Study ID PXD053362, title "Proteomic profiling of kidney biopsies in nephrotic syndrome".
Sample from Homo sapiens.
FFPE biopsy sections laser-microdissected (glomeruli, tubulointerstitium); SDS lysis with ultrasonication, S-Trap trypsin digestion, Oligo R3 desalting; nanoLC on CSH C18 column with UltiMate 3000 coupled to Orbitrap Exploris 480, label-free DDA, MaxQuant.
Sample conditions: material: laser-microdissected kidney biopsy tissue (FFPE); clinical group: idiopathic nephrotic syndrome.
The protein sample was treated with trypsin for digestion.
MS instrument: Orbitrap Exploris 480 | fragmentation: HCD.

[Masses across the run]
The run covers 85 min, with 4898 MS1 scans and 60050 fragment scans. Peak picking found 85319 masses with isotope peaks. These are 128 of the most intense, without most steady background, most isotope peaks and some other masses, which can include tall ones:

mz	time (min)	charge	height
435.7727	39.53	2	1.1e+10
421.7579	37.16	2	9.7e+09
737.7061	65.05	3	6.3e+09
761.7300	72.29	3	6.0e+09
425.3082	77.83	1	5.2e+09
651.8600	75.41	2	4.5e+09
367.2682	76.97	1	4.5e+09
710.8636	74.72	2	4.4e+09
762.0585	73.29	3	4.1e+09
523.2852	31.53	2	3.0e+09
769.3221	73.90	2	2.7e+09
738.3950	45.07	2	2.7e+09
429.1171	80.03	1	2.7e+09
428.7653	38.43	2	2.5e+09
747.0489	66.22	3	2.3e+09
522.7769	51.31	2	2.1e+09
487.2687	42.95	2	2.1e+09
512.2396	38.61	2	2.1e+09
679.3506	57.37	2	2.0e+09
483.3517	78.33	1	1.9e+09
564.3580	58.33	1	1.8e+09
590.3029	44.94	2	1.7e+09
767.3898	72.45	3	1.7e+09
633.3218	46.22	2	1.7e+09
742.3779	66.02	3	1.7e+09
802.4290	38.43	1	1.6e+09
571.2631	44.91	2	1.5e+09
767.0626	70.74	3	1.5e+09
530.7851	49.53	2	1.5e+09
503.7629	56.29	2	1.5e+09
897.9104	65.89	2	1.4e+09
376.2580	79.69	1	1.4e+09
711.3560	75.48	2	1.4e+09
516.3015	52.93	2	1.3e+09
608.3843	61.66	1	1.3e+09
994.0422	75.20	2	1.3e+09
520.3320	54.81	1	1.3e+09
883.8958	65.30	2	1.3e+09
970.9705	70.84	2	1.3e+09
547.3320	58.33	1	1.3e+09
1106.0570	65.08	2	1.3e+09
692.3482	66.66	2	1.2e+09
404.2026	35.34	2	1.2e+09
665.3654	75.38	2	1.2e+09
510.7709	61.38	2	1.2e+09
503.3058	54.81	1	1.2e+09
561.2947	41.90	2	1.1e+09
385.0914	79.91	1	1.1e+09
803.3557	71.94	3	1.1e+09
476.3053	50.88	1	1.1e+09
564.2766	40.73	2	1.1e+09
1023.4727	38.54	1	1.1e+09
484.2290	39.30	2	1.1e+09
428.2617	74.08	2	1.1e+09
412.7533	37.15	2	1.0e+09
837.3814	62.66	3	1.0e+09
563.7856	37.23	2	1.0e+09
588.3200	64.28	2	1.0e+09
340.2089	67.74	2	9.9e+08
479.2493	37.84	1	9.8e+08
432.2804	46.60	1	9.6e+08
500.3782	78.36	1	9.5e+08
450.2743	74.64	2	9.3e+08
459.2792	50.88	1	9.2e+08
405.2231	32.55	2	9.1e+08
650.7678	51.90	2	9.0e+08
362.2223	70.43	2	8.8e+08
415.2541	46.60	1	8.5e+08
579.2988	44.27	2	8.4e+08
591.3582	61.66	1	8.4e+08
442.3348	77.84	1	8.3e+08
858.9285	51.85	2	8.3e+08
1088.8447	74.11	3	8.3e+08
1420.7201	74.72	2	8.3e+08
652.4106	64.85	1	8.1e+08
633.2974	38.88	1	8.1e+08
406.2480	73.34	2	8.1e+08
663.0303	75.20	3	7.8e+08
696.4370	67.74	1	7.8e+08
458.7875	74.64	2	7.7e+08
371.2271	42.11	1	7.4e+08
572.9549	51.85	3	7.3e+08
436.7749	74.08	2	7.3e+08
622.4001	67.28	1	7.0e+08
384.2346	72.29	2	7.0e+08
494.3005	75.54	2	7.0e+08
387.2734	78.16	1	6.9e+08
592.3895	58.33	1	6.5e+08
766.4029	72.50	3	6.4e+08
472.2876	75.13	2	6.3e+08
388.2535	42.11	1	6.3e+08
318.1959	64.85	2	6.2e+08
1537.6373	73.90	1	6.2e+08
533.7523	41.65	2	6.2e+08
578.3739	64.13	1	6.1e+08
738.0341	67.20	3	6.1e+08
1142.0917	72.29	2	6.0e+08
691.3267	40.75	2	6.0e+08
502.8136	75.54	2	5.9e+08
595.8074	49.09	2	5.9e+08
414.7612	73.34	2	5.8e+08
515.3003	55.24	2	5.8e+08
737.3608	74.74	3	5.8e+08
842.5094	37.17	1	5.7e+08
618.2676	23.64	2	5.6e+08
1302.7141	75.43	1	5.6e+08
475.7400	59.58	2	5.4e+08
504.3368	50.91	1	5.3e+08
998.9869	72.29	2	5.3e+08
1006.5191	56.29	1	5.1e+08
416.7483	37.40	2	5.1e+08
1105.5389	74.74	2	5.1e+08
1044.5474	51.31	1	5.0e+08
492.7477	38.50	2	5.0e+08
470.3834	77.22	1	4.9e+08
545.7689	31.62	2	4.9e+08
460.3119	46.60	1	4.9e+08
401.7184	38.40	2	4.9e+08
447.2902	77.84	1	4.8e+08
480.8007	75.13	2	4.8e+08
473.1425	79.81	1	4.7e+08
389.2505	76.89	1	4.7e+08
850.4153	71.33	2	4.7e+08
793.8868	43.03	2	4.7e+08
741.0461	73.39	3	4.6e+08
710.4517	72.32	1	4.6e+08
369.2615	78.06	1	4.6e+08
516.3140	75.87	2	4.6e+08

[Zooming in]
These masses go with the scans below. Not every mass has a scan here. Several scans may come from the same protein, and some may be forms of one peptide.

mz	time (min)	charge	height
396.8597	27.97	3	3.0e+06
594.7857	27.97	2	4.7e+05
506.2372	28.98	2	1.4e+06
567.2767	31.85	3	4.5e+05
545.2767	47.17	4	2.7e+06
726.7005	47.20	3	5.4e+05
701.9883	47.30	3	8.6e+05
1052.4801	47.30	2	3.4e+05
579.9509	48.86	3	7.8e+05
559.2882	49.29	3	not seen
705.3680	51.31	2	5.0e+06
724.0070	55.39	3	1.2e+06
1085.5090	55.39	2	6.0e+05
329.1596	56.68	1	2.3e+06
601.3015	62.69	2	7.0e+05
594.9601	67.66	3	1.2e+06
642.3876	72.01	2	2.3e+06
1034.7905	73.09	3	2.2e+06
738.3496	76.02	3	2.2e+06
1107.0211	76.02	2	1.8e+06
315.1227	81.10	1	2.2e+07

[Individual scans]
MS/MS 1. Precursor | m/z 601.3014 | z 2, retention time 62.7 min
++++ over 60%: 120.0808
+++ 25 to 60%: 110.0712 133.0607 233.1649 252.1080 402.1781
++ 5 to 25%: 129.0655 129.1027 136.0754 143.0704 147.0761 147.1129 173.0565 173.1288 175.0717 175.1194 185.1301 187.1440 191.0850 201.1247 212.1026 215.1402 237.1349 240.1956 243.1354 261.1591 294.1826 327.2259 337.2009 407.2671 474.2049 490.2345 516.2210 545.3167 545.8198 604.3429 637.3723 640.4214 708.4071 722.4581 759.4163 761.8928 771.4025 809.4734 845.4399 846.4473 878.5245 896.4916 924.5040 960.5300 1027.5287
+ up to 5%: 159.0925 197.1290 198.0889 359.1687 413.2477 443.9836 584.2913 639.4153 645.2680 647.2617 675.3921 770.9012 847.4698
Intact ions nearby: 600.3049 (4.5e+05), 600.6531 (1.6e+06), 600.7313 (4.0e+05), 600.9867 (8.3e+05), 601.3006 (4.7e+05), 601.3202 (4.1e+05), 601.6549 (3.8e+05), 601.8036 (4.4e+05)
Peaks accounted for:
| m/z | ion |
|---|---|
| 147.1129 | y1 +K |
| 294.1826 | y2 +F |
| 407.2671 | y3 +I |
| 637.3723 | y5 +MV |
| 708.4071 | y6 +A |
| 809.4734 | y7 +T |
| 896.4916 | y8 +S |
| 1027.5287 | y9 +M |
| 175.0717 | b2 +SS |
| 129.1027 | y1-H2O |
| 147.0761 | a2 |
| 120.0808 | Imm-F |
Best match: SSMSTAMVIFK
How sure: 98%
Other contenders: none

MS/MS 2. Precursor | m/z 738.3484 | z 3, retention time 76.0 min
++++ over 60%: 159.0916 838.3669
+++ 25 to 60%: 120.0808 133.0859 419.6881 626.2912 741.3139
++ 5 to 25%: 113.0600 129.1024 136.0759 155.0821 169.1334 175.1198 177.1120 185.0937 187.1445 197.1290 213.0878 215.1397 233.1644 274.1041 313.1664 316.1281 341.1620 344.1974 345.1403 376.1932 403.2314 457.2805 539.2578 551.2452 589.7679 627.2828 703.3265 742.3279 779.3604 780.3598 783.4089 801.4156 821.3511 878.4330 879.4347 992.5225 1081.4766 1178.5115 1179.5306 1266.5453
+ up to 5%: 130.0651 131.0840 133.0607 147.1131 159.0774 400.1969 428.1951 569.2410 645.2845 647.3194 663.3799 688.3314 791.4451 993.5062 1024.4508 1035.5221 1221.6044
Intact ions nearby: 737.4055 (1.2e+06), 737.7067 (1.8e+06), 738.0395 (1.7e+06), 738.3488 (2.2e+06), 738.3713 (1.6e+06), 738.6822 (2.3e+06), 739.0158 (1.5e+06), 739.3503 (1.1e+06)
Peaks accounted for:
| m/z | ion |
|---|---|
| 175.1198 | y1 +R |
| 376.1932 | y3 +SN |
| 539.2578 | y4 +Y |
| 626.2912 | y5 +S |
| 741.3139 | y6 +D |
| 838.3669 | y7 +P |
| 419.6881 | y7++ |
| 1024.4508 | y8 +W |
| 1081.4766 | y9 +G |
| 1178.5115 | y10 +P |
| 589.7679 | y10++ |
| 647.3194 | y17+++ |
| 159.0774 | b2 +TG |
| 274.1041 | b3 +D |
| 345.1403 | b4 +A |
| 688.3314 | b7 +PVF |
| 801.4156 | b8 +L |
| 1035.5221 | b10 +FS |
| 821.3511 | y7-NH3 |
| 783.4089 | b8-H2O |
| 131.0840 | a2 |
| 155.0821 | PG internal |
| 169.1334 | PV-CO internal |
| 185.0937 | SP internal |
| 197.1290 | PV internal |
| 213.0878 | PD internal |
| 341.1620 | PGW internal |
| 344.1974 | PVF internal |
| 428.1951 | SPGW internal |
| 457.2805 | PVFL internal |
| 120.0808 | Imm-F |
| 136.0759 | Imm-Y |
| 159.0916 | Imm-W |
Best match: TGDAPVFLFSPGWPDSYSNR
How sure: 99%
Other contenders: none
Looks chimeric with: LGEHNIDVLEGNEQFINAAK (3+), giving y1 147.1131, y4 403.2314, y6 663.3799, y7 791.4451, b8 878.4330

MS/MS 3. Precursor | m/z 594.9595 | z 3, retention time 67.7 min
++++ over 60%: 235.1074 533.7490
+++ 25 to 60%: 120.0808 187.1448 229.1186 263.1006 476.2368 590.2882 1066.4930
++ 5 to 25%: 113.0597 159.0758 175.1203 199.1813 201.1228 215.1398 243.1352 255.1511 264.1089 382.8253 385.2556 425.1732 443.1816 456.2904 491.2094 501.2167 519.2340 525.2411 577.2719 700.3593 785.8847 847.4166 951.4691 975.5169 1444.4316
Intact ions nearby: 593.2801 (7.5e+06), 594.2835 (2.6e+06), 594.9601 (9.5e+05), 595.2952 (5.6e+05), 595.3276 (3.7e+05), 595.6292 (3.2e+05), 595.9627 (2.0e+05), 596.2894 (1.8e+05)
Peaks accounted for:
| m/z | ion |
|---|---|
| 175.1203 | y1 +R |
| 385.2556 | y3 +PL |
| 456.2904 | y4 +A |
| 700.3593 | y6 +ED |
| 951.4691 | y9 +GGH |
| 476.2368 | y9++ |
| 1066.4930 | y10 +D |
| 533.7490 | y10++ |
| 590.2882 | y11++ +L |
| 263.1006 | b2 +DF |
| 491.2094 | b4 +VE |
| 525.2411 | y10-NH3++ |
| 235.1074 | a2 |
| 201.1228 | VE-CO internal |
| 215.1398 | EI-CO internal |
| 229.1186 | VE internal |
| 243.1352 | EI internal |
| 120.0808 | Imm-F |
Best match: DFVEILDGGHEDAPLR
How sure: 99%
Other contenders: none

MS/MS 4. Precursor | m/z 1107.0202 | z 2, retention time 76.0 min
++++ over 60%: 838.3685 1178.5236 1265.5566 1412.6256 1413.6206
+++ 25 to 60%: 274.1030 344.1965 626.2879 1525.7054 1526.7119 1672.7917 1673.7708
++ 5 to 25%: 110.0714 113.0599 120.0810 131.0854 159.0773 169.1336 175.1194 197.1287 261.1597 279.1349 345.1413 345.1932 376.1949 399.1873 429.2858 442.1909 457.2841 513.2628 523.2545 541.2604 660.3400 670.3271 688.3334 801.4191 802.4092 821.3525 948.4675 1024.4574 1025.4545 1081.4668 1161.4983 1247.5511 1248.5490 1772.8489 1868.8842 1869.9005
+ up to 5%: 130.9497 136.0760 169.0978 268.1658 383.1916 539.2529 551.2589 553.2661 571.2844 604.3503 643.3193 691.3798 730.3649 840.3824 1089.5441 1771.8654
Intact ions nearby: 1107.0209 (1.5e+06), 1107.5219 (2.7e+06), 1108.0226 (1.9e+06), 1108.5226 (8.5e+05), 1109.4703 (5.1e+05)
Same neutral mass as scan 2, in a different charge state and at about the same time. Shared peaks include that scan's y1, y3, y4, y5, y7, y8, y9 and y10.
Peaks accounted for:
| m/z | ion |
|---|---|
| 175.1194 | y1 +R |
| 376.1949 | y3 +SN |
| 539.2529 | y4 +Y |
| 626.2879 | y5 +S |
| 838.3685 | y7 +PD |
| 1024.4574 | y8 +W |
| 1081.4668 | y9 +G |
| 1178.5236 | y10 +P |
| 1265.5566 | y11 +S |
| 1412.6256 | y12 +F |
| 1525.7054 | y13 +L |
| 1672.7917 | y14 +F |
| 1771.8654 | y15 +V |
| 1868.8842 | y16 +P |
| 159.0773 | b2 +TG |
| 274.1030 | b3 +D |
| 345.1413 | b4 +A |
| 442.1909 | b5 +P |
| 541.2604 | b6 +V |
| 688.3334 | b7 +F |
| 801.4191 | b8 +L |
| 948.4675 | b9 +F |
| 821.3525 | y7-NH3 |
| 1161.4983 | y10-NH3 |
| 1247.5511 | y11-H2O |
| 1248.5490 | y11-NH3 |
| 523.2545 | b6-H2O |
| 670.3271 | b7-H2O |
| 660.3400 | a7 |
| 169.0978 | AP internal |
| 169.1336 | PV-CO internal |
| 197.1287 | PV internal |
| 261.1597 | FL internal |
| 268.1658 | APV internal |
| 344.1965 | PVF internal |
| 383.1916 | DAPV internal |
| 457.2841 | PVFL internal |
| 604.3503 | PVFLF internal |
| 691.3798 | PVFLFS internal |
| 120.0810 | Imm-F |
| 136.0760 | Imm-Y |
| 1025.4545 | y8 isotope |
| 1413.6206 | y12 isotope |
| 1526.7119 | y13 isotope |
| 1869.9005 | y16 isotope |
Best match: TGDAPVFLFSPGWPDSYSNR
How sure: 99%
Other contenders: none

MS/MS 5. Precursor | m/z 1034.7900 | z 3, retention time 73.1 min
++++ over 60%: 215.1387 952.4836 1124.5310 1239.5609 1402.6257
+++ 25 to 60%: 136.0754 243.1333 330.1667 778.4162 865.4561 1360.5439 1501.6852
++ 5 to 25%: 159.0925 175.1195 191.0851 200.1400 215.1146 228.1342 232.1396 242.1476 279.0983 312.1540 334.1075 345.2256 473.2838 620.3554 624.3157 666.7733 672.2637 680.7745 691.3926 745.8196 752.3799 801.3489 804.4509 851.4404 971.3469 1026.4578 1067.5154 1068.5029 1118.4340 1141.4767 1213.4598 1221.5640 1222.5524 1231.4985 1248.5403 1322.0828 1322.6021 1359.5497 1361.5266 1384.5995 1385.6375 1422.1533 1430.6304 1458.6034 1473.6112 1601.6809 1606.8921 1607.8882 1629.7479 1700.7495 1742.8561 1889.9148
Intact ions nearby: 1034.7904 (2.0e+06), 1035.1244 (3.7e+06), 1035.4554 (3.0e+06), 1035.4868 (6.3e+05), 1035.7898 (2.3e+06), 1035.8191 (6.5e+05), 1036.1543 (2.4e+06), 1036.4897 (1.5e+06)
Peaks accounted for:
| m/z | ion |
|---|---|
| 175.1195 | y1 +R |
| 232.1396 | y2 +G |
| 345.2256 | y3 +L |
| 473.2838 | y4 +Q |
| 620.3554 | y5 +F |
| 691.3926 | y6 +A |
| 778.4162 | y7 +S |
| 865.4561 | y8 +S |
| 952.4836 | y9 +S |
| 1067.5154 | y10 +D |
| 1124.5310 | y11 +G |
| 1239.5609 | y12 +D |
| 1402.6257 | y13 +Y |
| 1501.6852 | y14 +V |
| 1629.7479 | y15 +Q |
| 1742.8561 | y16 +L |
| 1889.9148 | y17 +F |
| 1430.6304 | y25++ |
| 243.1333 | b2 +LE |
| 330.1667 | b3 +S |
| 1213.4598 | b10 |
| 1360.5439 | b11 +F |
| 680.7745 | b11++ |
| 1473.6112 | b12 +L |
| 1601.6809 | b13 +Q |
| 801.3489 | b13++ |
| 1700.7495 | b14 +V |
| 215.1146 | y2-NH3 |
| 1221.5640 | y12-H2O |
| 1222.5524 | y12-NH3 |
| 1384.5995 | y13-H2O |
| 312.1540 | b3-H2O |
| 672.2637 | b6-H2O |
| 215.1387 | a2 |
| 200.1400 | QV-CO internal |
| 228.1342 | QV internal |
| 279.0983 | YD internal |
| 334.1075 | SMD internal |
| 624.3157 | PHEFL internal |
| 752.3799 | PHEFLQ internal |
| 136.0754 | Imm-Y |
Best match: LESMDNC(cam)PHEFLQVYDGDSSSAFQLGR
How sure: 99%
Other contenders: none

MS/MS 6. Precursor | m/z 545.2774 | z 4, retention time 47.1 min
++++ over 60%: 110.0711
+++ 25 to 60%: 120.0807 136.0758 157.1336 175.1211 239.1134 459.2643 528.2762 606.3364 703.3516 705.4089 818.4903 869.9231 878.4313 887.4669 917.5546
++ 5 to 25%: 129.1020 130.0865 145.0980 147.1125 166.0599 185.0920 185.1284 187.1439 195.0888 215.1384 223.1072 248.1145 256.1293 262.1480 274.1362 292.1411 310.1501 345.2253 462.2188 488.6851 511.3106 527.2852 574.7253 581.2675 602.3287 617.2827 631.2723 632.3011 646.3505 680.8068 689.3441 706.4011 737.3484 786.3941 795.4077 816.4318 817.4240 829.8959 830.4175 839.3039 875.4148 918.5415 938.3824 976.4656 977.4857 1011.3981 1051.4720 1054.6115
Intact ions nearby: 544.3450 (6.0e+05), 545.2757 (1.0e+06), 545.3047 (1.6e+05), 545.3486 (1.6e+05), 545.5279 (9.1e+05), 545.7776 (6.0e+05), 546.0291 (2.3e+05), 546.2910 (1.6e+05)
Peaks accounted for:
| m/z | ion |
|---|---|
| 175.1211 | y1 +R |
| 345.2253 | y3 +GI |
| 459.2643 | y4 +N |
| 606.3364 | y5 +F |
| 705.4089 | y6 +V |
| 818.4903 | y7 +I |
| 917.5546 | y8 +V |
| 1054.6115 | y9 +H |
| 786.3941 | y13++ |
| 829.8959 | y14++ +S |
| 878.4313 | y15++ +P |
| 185.1284 | b2 +LA |
| 631.2723 | b11++ |
| 680.8068 | b12++ +V |
| 737.3484 | b13++ +I |
| 869.9231 | y15-NH3++ |
| 157.1336 | a2 |
| 185.0920 | PS internal |
| 239.1134 | TH internal |
| 292.1411 | ATH-H2O internal |
| 310.1501 | ATH internal |
| 110.0711 | Imm-H |
| 120.0807 | Imm-F |
Best match: LATHPSC(cam)NNEHVIVFNGIR
How sure: 99%
Other contenders: none

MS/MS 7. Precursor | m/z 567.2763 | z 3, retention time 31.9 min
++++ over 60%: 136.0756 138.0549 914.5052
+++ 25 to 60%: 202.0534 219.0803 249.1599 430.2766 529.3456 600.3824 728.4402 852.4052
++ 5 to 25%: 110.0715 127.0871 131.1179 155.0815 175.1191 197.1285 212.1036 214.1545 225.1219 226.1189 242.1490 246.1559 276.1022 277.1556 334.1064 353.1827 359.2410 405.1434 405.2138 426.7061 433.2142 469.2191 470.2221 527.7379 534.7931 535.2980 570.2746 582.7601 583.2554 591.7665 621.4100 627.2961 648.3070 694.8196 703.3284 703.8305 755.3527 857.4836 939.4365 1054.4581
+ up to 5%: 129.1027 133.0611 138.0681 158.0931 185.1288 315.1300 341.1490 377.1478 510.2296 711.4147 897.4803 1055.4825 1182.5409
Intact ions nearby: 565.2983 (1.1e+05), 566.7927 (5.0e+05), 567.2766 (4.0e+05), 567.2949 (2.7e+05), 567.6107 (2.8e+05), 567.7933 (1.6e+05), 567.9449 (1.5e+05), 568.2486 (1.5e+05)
Peaks accounted for:
| m/z | ion |
|---|---|
| 175.1191 | y1 +R |
| 433.2142 | y4 +GNS |
| 570.2746 | y5 +H |
| 627.2961 | y6 +G |
| 755.3527 | y7 +Q |
| 852.4052 | y8 +P |
| 426.7061 | y8++ |
| 939.4365 | y9 +S |
| 470.2221 | y9++ |
| 1054.4581 | y10 +D |
| 527.7379 | y10++ |
| 591.7665 | y11++ +Q |
| 648.3070 | y12++ +L |
| 277.1556 | b2 +YL |
| 405.2138 | b3 +Q |
| 158.0931 | y1-NH3 |
| 582.7601 | y11-H2O++ |
| 583.2554 | y11-NH3++ |
| 703.3284 | y13-H2O++ |
| 703.8305 | y13-NH3++ |
| 249.1599 | a2 |
| 110.0715 | Imm-H |
| 136.0756 | Imm-Y |
Best match: YLQLQDSPQGHGNSR
How sure: 99%
Other contenders: none

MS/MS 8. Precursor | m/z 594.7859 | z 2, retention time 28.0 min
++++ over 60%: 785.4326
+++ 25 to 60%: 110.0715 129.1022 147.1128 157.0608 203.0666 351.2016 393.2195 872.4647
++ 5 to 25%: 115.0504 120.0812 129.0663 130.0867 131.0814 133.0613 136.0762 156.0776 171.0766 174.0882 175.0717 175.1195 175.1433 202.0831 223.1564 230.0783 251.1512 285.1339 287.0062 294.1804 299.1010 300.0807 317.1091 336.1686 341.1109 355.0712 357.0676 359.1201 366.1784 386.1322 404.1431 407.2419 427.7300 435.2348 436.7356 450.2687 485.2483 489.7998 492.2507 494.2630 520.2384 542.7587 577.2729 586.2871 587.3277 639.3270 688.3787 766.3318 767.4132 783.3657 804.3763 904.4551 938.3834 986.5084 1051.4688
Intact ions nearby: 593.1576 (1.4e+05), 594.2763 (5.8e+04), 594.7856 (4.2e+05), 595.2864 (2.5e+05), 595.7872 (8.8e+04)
Peaks accounted for:
| m/z | ion |
|---|---|
| 147.1128 | y1 +K |
| 294.1804 | y2 +F |
| 351.2016 | y3 +G |
| 450.2687 | y4 +V |
| 587.3277 | y5 +H |
| 688.3787 | y6 +T |
| 785.4326 | y7 +P |
| 393.2195 | y7++ |
| 872.4647 | y8 +S |
| 436.7356 | y8++ |
| 986.5084 | y9 +N |
| 203.0666 | b2 +SD |
| 317.1091 | b3 +N |
| 404.1431 | b4 +S |
| 129.1022 | y1-H2O |
| 130.0867 | y1-NH3 |
| 767.4132 | y7-H2O |
| 427.7300 | y8-H2O++ |
| 485.2483 | y9-NH3++ |
| 542.7587 | y10-NH3++ |
| 299.1010 | b3-H2O |
| 300.0807 | b3-NH3 |
| 386.1322 | b4-H2O |
| 175.0717 | a2 |
| 174.0882 | NS-CO internal |
| 202.0831 | NS internal |
| 230.0783 | DN internal |
| 336.1686 | PTH internal |
| 435.2348 | PTHV internal |
| 639.3270 | PTHVGF internal |
| 110.0715 | Imm-H |
| 120.0812 | Imm-F |
Best match: SDNSPTHVGFK
How sure: 99%
Other contenders: none

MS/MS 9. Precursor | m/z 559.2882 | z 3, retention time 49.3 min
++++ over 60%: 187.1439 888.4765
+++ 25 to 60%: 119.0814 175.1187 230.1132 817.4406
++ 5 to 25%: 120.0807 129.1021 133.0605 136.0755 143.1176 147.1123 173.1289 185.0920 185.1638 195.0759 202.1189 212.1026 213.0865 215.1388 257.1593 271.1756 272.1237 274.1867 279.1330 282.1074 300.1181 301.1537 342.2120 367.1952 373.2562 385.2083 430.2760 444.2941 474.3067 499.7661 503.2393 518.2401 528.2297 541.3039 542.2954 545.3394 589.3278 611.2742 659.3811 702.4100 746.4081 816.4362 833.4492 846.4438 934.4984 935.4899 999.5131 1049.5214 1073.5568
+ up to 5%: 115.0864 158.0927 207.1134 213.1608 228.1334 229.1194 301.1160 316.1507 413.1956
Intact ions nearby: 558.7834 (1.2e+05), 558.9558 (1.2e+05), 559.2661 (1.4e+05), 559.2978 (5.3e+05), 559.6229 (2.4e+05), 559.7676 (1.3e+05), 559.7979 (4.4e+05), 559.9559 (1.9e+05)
Peaks accounted for:
| m/z | ion |
|---|---|
| 175.1187 | y1 +R |
| 274.1867 | y2 +V |
| 373.2562 | y3 +V |
| 444.2941 | y4 +A |
| 545.3394 | y5 +T |
| 659.3811 | y6 +N |
| 746.4081 | y7 +S |
| 833.4492 | y8 +S |
| 934.4984 | y9 +T |
| 1049.5214 | y10 +D |
| 215.1388 | b2 +TI |
| 158.0927 | y1-NH3 |
| 257.1593 | y2-NH3 |
| 187.1439 | a2 |
| 282.1074 | PDS-H2O internal |
| 300.1181 | PDS internal |
| 316.1507 | DSI internal |
| 528.2297 | PDSID internal |
Best match: TIPDSIDTSSNTAVVR
How sure: 99%
Other contenders: none

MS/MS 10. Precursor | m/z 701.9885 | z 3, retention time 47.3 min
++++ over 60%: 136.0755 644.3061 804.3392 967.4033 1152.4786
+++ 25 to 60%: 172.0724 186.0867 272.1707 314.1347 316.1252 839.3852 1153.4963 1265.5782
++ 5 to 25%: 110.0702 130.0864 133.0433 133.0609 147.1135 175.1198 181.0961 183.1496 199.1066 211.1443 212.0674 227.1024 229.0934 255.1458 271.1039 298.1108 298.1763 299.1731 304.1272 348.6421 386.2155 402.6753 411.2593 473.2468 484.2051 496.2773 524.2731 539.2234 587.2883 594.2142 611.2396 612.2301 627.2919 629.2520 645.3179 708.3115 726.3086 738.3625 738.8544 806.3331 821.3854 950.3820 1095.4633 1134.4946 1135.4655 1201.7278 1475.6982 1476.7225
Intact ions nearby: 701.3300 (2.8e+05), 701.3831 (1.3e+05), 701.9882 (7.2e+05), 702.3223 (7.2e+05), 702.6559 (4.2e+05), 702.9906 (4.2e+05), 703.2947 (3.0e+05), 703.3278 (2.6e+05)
Peaks accounted for:
| m/z | ion |
|---|---|
| 175.1198 | y1 +R |
| 272.1707 | y2 +P |
| 386.2155 | y3 +N |
| 473.2468 | y4 +S |
| 587.2883 | y5 +N |
| 644.3061 | y6 +G |
| 804.3392 | y7 +C(cam) |
| 402.6753 | y7++ |
| 967.4033 | y8 +Y |
| 484.2051 | y8++ |
| 1095.4633 | y9 +Q |
| 1152.4786 | y10 +G |
| 1265.5782 | y11 +I |
| 1475.6982 | y13 +PI |
| 738.3625 | y13++ |
| 172.0724 | b2 +NG |
| 229.0934 | b3 +G |
| 316.1252 | b4 +S |
| 629.2520 | b7 +PES |
| 726.3086 | b8 +P |
| 839.3852 | b9 +I |
| 255.1458 | y2-NH3 |
| 627.2919 | y6-NH3 |
| 950.3820 | y8-NH3 |
| 539.2234 | y9-H2O++ |
| 1134.4946 | y10-H2O |
| 1135.4655 | y10-NH3 |
| 212.0674 | b3-NH3 |
| 298.1108 | b4-H2O |
| 611.2396 | b7-H2O |
| 612.2301 | b7-NH3 |
| 821.3854 | b9-H2O |
| 183.1496 | PI-CO internal |
| 186.0867 | GQ internal |
| 199.1066 | PE-CO internal |
| 211.1443 | PI internal |
| 227.1024 | PE internal |
| 298.1763 | SPI internal |
| 299.1731 | IGQ internal |
| 314.1347 | SPE internal |
| 411.2593 | SPII internal |
| 524.2731 | PESPI internal |
| 133.0433 | Imm-C(cam) |
| 136.0755 | Imm-Y |
Best match: NGGSPESPIIGQYC(cam)GNSNPR
How sure: 99%
Other contenders: none

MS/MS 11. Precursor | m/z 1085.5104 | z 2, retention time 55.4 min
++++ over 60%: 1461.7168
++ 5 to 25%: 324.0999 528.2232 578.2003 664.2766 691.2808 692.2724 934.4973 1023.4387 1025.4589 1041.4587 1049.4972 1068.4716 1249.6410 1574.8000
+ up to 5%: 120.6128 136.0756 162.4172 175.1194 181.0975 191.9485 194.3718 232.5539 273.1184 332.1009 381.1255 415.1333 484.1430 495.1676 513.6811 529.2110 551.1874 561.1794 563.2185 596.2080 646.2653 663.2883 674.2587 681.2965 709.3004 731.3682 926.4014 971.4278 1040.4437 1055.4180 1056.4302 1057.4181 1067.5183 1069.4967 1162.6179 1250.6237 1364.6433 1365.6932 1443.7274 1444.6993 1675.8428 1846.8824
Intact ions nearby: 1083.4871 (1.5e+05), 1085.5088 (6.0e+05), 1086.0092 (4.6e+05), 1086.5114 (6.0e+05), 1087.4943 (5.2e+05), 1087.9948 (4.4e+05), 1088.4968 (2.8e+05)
Against scan 9, the neutral mass is about 494.16 Da heavier. Recurring here: scan 9's y1 and y9. Shifted by that mass: scan 9's b2 to 709.3004 (b6 here).
Peaks accounted for:
| m/z | ion |
|---|---|
| 175.1194 | y1 +R |
| 934.4973 | y9 |
| 1162.6179 | y11 +ID |
| 1249.6410 | y12 +S |
| 1364.6433 | y13 +D |
| 1461.7168 | y14 +P |
| 731.3682 | y14++ |
| 1574.8000 | y15 +I |
| 1675.8428 | y16 +T |
| 1846.8824 | y18 +GN |
| 324.0999 | b2 +YC(cam) |
| 381.1255 | b3 +G |
| 495.1676 | b4 +N |
| 596.2080 | b5 +T |
| 709.3004 | b6 +I |
| 1443.7274 | y14-H2O |
| 1444.6993 | y14-NH3 |
| 578.2003 | b5-H2O |
| 691.2808 | b6-H2O |
| 692.2724 | b6-NH3 |
| 273.1184 | GNT internal |
| 332.1009 | C(cam)GN internal |
| 136.0756 | Imm-Y |
Best match: YC(cam)GNTIPDSIDTSSNTAVVR
How sure: 99%
Other contenders: none

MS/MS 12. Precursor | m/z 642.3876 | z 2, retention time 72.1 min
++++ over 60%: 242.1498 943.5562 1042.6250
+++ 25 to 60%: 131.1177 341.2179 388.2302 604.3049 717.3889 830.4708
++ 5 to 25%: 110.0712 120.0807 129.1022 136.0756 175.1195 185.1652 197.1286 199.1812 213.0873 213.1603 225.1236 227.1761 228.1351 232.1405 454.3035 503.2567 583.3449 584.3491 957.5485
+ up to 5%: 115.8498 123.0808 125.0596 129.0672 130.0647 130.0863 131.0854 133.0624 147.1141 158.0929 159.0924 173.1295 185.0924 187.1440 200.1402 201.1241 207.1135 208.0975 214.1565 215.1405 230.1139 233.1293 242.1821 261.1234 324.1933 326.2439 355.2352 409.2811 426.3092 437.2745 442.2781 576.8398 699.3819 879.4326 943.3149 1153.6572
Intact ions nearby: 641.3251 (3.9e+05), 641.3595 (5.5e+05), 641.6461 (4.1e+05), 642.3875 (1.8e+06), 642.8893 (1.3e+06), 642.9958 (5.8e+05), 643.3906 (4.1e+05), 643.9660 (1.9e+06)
Peaks accounted for:
| m/z | ion |
|---|---|
| 175.1195 | y1 +R |
| 232.1405 | y2 +G |
| 388.2302 | y4 +GV |
| 503.2567 | y5 +D |
| 604.3049 | y6 +T |
| 717.3889 | y7 +L |
| 830.4708 | y8 +L |
| 943.5562 | y9 +L |
| 1042.6250 | y10 +V |
| 242.1498 | b2 +LQ |
| 341.2179 | b3 +V |
| 454.3035 | b4 +L |
| 158.0929 | y1-NH3 |
| 699.3819 | y7-H2O |
| 1153.6572 | y11-NH3 |
| 576.8398 | y11-H2O++ |
| 225.1236 | b2-NH3 |
| 324.1933 | b3-NH3 |
| 437.2745 | b4-NH3 |
| 214.1565 | a2 |
| 426.3092 | a4 |
| 185.1652 | VL-CO internal |
| 187.1440 | LT-CO internal |
| 197.1286 | LT-H2O internal |
| 199.1812 | LL-CO internal |
| 200.1402 | QV-CO internal |
| 213.1603 | VL internal |
| 215.1405 | LT internal |
| 227.1761 | LL internal |
| 228.1351 | QV internal |
| 326.2439 | VLL internal |
Best match: LQVLLLTDGVGR
How sure: 99%
Other contenders: none

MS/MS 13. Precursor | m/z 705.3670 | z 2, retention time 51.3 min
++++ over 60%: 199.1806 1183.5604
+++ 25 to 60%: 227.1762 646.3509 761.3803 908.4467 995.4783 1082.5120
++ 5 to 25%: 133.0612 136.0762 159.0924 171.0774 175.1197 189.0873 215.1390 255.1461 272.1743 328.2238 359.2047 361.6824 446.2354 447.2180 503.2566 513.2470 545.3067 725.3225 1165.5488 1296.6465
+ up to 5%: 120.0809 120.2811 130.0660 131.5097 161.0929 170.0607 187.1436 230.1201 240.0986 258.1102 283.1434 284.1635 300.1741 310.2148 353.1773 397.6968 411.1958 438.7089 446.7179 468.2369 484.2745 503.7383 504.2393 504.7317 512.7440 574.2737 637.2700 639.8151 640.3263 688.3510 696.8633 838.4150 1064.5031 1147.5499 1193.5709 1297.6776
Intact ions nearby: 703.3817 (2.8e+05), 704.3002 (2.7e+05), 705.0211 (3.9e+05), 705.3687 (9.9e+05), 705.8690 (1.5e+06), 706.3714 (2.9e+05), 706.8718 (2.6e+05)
Peaks accounted for:
| m/z | ion |
|---|---|
| 175.1197 | y1 +R |
| 272.1743 | y2 +P |
| 359.2047 | y3 +S |
| 446.2354 | y4 +S |
| 545.3067 | y5 +V |
| 646.3509 | y6 +T |
| 761.3803 | y7 +D |
| 908.4467 | y8 +F |
| 995.4783 | y9 +S |
| 1082.5120 | y10 +S |
| 1183.5604 | y11 +T |
| 1296.6465 | y12 +L |
| 227.1762 | b2 +IL |
| 328.2238 | b3 +T |
| 255.1461 | y2-NH3 |
| 1064.5031 | y10-H2O |
| 1165.5488 | y11-H2O |
| 639.8151 | y12-H2O++ |
| 310.2148 | b3-H2O |
| 484.2745 | b5-H2O |
| 199.1806 | a2 |
| 696.8633 | p-NH3++ |
| 161.0929 | TS-CO internal |
| 171.0774 | TS-H2O internal |
| 187.1436 | LT-CO internal |
| 189.0873 | TS internal |
| 215.1390 | LT internal |
| 120.0809 | Imm-F |
Best match: ILTSSFDTVSSPR
How sure: 99%
Other contenders: none

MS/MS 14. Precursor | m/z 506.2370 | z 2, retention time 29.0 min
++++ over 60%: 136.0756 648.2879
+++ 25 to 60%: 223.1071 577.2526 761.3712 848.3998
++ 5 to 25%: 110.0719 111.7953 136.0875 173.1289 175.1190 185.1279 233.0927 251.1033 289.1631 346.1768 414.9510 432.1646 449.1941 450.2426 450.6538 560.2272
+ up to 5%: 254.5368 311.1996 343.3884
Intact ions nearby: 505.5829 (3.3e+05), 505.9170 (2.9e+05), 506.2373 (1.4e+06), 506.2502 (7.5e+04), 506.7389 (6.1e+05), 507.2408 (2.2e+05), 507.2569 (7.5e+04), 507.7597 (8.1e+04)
Peaks accounted for:
| m/z | ion |
|---|---|
| 175.1190 | y1 +R |
| 289.1631 | y3 +GG |
| 449.1941 | y4 +C(cam) |
| 577.2526 | y5 +Q |
| 648.2879 | y6 +A |
| 761.3712 | y7 +I |
| 848.3998 | y8 +S |
| 251.1033 | b2 +YS |
| 432.1646 | y4-NH3 |
| 560.2272 | y5-NH3 |
| 233.0927 | b2-H2O |
| 346.1768 | b3-H2O |
| 223.1071 | a2 |
| 185.1279 | IA internal |
| 136.0756 | Imm-Y |
Best match: YSIAQC(cam)GGR
How sure: 99%
Other contenders: none

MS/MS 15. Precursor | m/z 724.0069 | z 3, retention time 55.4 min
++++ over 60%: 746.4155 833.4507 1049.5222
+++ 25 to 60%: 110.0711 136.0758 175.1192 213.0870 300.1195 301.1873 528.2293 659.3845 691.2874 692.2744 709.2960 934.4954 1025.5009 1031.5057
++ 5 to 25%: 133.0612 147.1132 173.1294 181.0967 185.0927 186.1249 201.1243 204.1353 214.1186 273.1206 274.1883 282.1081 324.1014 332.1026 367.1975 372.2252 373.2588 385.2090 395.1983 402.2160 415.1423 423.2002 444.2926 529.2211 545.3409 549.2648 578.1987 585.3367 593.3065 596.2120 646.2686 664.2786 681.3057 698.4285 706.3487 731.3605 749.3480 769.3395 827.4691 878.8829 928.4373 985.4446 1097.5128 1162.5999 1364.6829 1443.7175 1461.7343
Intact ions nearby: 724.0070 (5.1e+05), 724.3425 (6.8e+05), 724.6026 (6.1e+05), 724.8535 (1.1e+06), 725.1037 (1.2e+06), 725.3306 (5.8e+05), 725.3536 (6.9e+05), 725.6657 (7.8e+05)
Same neutral mass as scan 11, at another charge and at about the same time. Recurring here: scan 11's b2, b5, b6, y1, y9, y11, y14 and y14++.
Peaks accounted for:
| m/z | ion |
|---|---|
| 175.1192 | y1 +R |
| 274.1883 | y2 +V |
| 373.2588 | y3 +V |
| 444.2926 | y4 +A |
| 545.3409 | y5 +T |
| 659.3845 | y6 +N |
| 746.4155 | y7 +S |
| 833.4507 | y8 +S |
| 934.4954 | y9 +T |
| 1049.5222 | y10 +D |
| 1162.5999 | y11 +I |
| 1364.6829 | y13 +DS |
| 1461.7343 | y14 +P |
| 731.3605 | y14++ |
| 324.1014 | b2 +YC(cam) |
| 596.2120 | b5 +GNT |
| 709.2960 | b6 +I |
| 1031.5057 | y10-H2O |
| 1443.7175 | y14-H2O |
| 578.1987 | b5-H2O |
| 691.2874 | b6-H2O |
| 692.2744 | b6-NH3 |
| 681.3057 | a6 |
| 173.1294 | SI-CO internal |
| 185.0927 | PD-CO internal |
| 201.1243 | SI internal |
| 213.0870 | PD internal |
| 273.1206 | GNT internal |
| 282.1081 | PDS-H2O internal |
| 300.1195 | PDS internal |
| 332.1026 | C(cam)GN internal |
| 528.2293 | PDSID internal |
| 136.0758 | Imm-Y |
Best match: YC(cam)GNTIPDSIDTSSNTAVVR
How sure: 99%
Other contenders: none

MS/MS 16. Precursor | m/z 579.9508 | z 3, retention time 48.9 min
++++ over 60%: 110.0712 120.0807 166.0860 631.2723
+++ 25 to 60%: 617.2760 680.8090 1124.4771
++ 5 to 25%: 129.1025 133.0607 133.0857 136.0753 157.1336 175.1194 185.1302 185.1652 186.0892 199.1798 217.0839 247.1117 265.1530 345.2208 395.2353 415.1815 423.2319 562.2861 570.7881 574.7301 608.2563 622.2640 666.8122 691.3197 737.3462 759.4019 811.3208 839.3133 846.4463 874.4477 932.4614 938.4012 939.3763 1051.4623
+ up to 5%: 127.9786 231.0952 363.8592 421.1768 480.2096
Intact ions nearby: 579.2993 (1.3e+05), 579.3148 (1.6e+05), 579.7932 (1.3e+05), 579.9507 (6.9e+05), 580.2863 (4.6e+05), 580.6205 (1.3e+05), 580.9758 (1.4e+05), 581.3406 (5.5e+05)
Relative to scan 6, the neutral mass is about 440.25 Da lighter. The peaks in common include scan 6's b2, b11++, b12++ and b13++. Shifted by that mass: that scan's y5 to 166.0860 (y1 here), y6 to 265.1530 (y2 here).
Peaks accounted for:
| m/z | ion |
|---|---|
| 166.0860 | y1 +F |
| 265.1530 | y2 +V |
| 185.1302 | b2 +LA |
| 423.2319 | b4 +TH |
| 1124.4771 | b10 |
| 631.2723 | b11++ +H |
| 680.8090 | b12++ +V |
| 737.3462 | b13++ +I |
| 622.2640 | b11-H2O++ |
| 157.1336 | a2 |
| 110.0712 | Imm-H |
| 120.0807 | Imm-F |
Best match: LATHPSC(cam)NNEHVIVF
How sure: 99%
Other contenders: none

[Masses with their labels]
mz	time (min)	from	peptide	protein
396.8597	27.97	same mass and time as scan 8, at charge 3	SDNSPTHVGFK	CUBN
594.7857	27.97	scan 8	SDNSPTHVGFK	CUBN
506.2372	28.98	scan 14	YSIAQC(cam)GGR	CUBN
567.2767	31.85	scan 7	YLQLQDSPQGHGNSR	CUBN
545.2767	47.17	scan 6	LATHPSC(cam)NNEHVIVFNGIR	CUBN
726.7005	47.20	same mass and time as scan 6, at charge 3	LATHPSC(cam)NNEHVIVFNGIR	CUBN
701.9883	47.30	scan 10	NGGSPESPIIGQYC(cam)GNSNPR	CUBN
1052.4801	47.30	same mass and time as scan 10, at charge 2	NGGSPESPIIGQYC(cam)GNSNPR	CUBN
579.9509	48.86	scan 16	LATHPSC(cam)NNEHVIVF	CUBN
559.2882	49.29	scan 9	TIPDSIDTSSNTAVVR	CUBN
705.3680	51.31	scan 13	ILTSSFDTVSSPR	CUBN
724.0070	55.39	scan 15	YC(cam)GNTIPDSIDTSSNTAVVR	CUBN
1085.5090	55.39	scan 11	YC(cam)GNTIPDSIDTSSNTAVVR	CUBN
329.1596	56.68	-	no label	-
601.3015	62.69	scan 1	SSMSTAMVIFK	CUBN
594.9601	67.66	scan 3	DFVEILDGGHEDAPLR	CUBN
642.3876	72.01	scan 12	LQVLLLTDGVGR	CUBN
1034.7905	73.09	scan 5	LESMDNC(cam)PHEFLQVYDGDSSSAFQLGR	CUBN
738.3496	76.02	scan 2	TGDAPVFLFSPGWPDSYSNR	CUBN
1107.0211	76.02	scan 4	TGDAPVFLFSPGWPDSYSNR	CUBN
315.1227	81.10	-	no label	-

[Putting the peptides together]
- Scans 1, 2, 3, 4, 5, 6, 7, 8, 9, 10, 11, 12, 13, 14, 15 and 16: 14 peptides of Cubilin (CUBN, O60494). These scans cover residues 521-547, 1366-1377, 1624-1636, 1678-1693, 1984-2003, 2318-2328, 2331-2339, 2410-2429, 2499-2517, 2751-2770, 3336-3350 and 3366-3376 of its 3623 residues.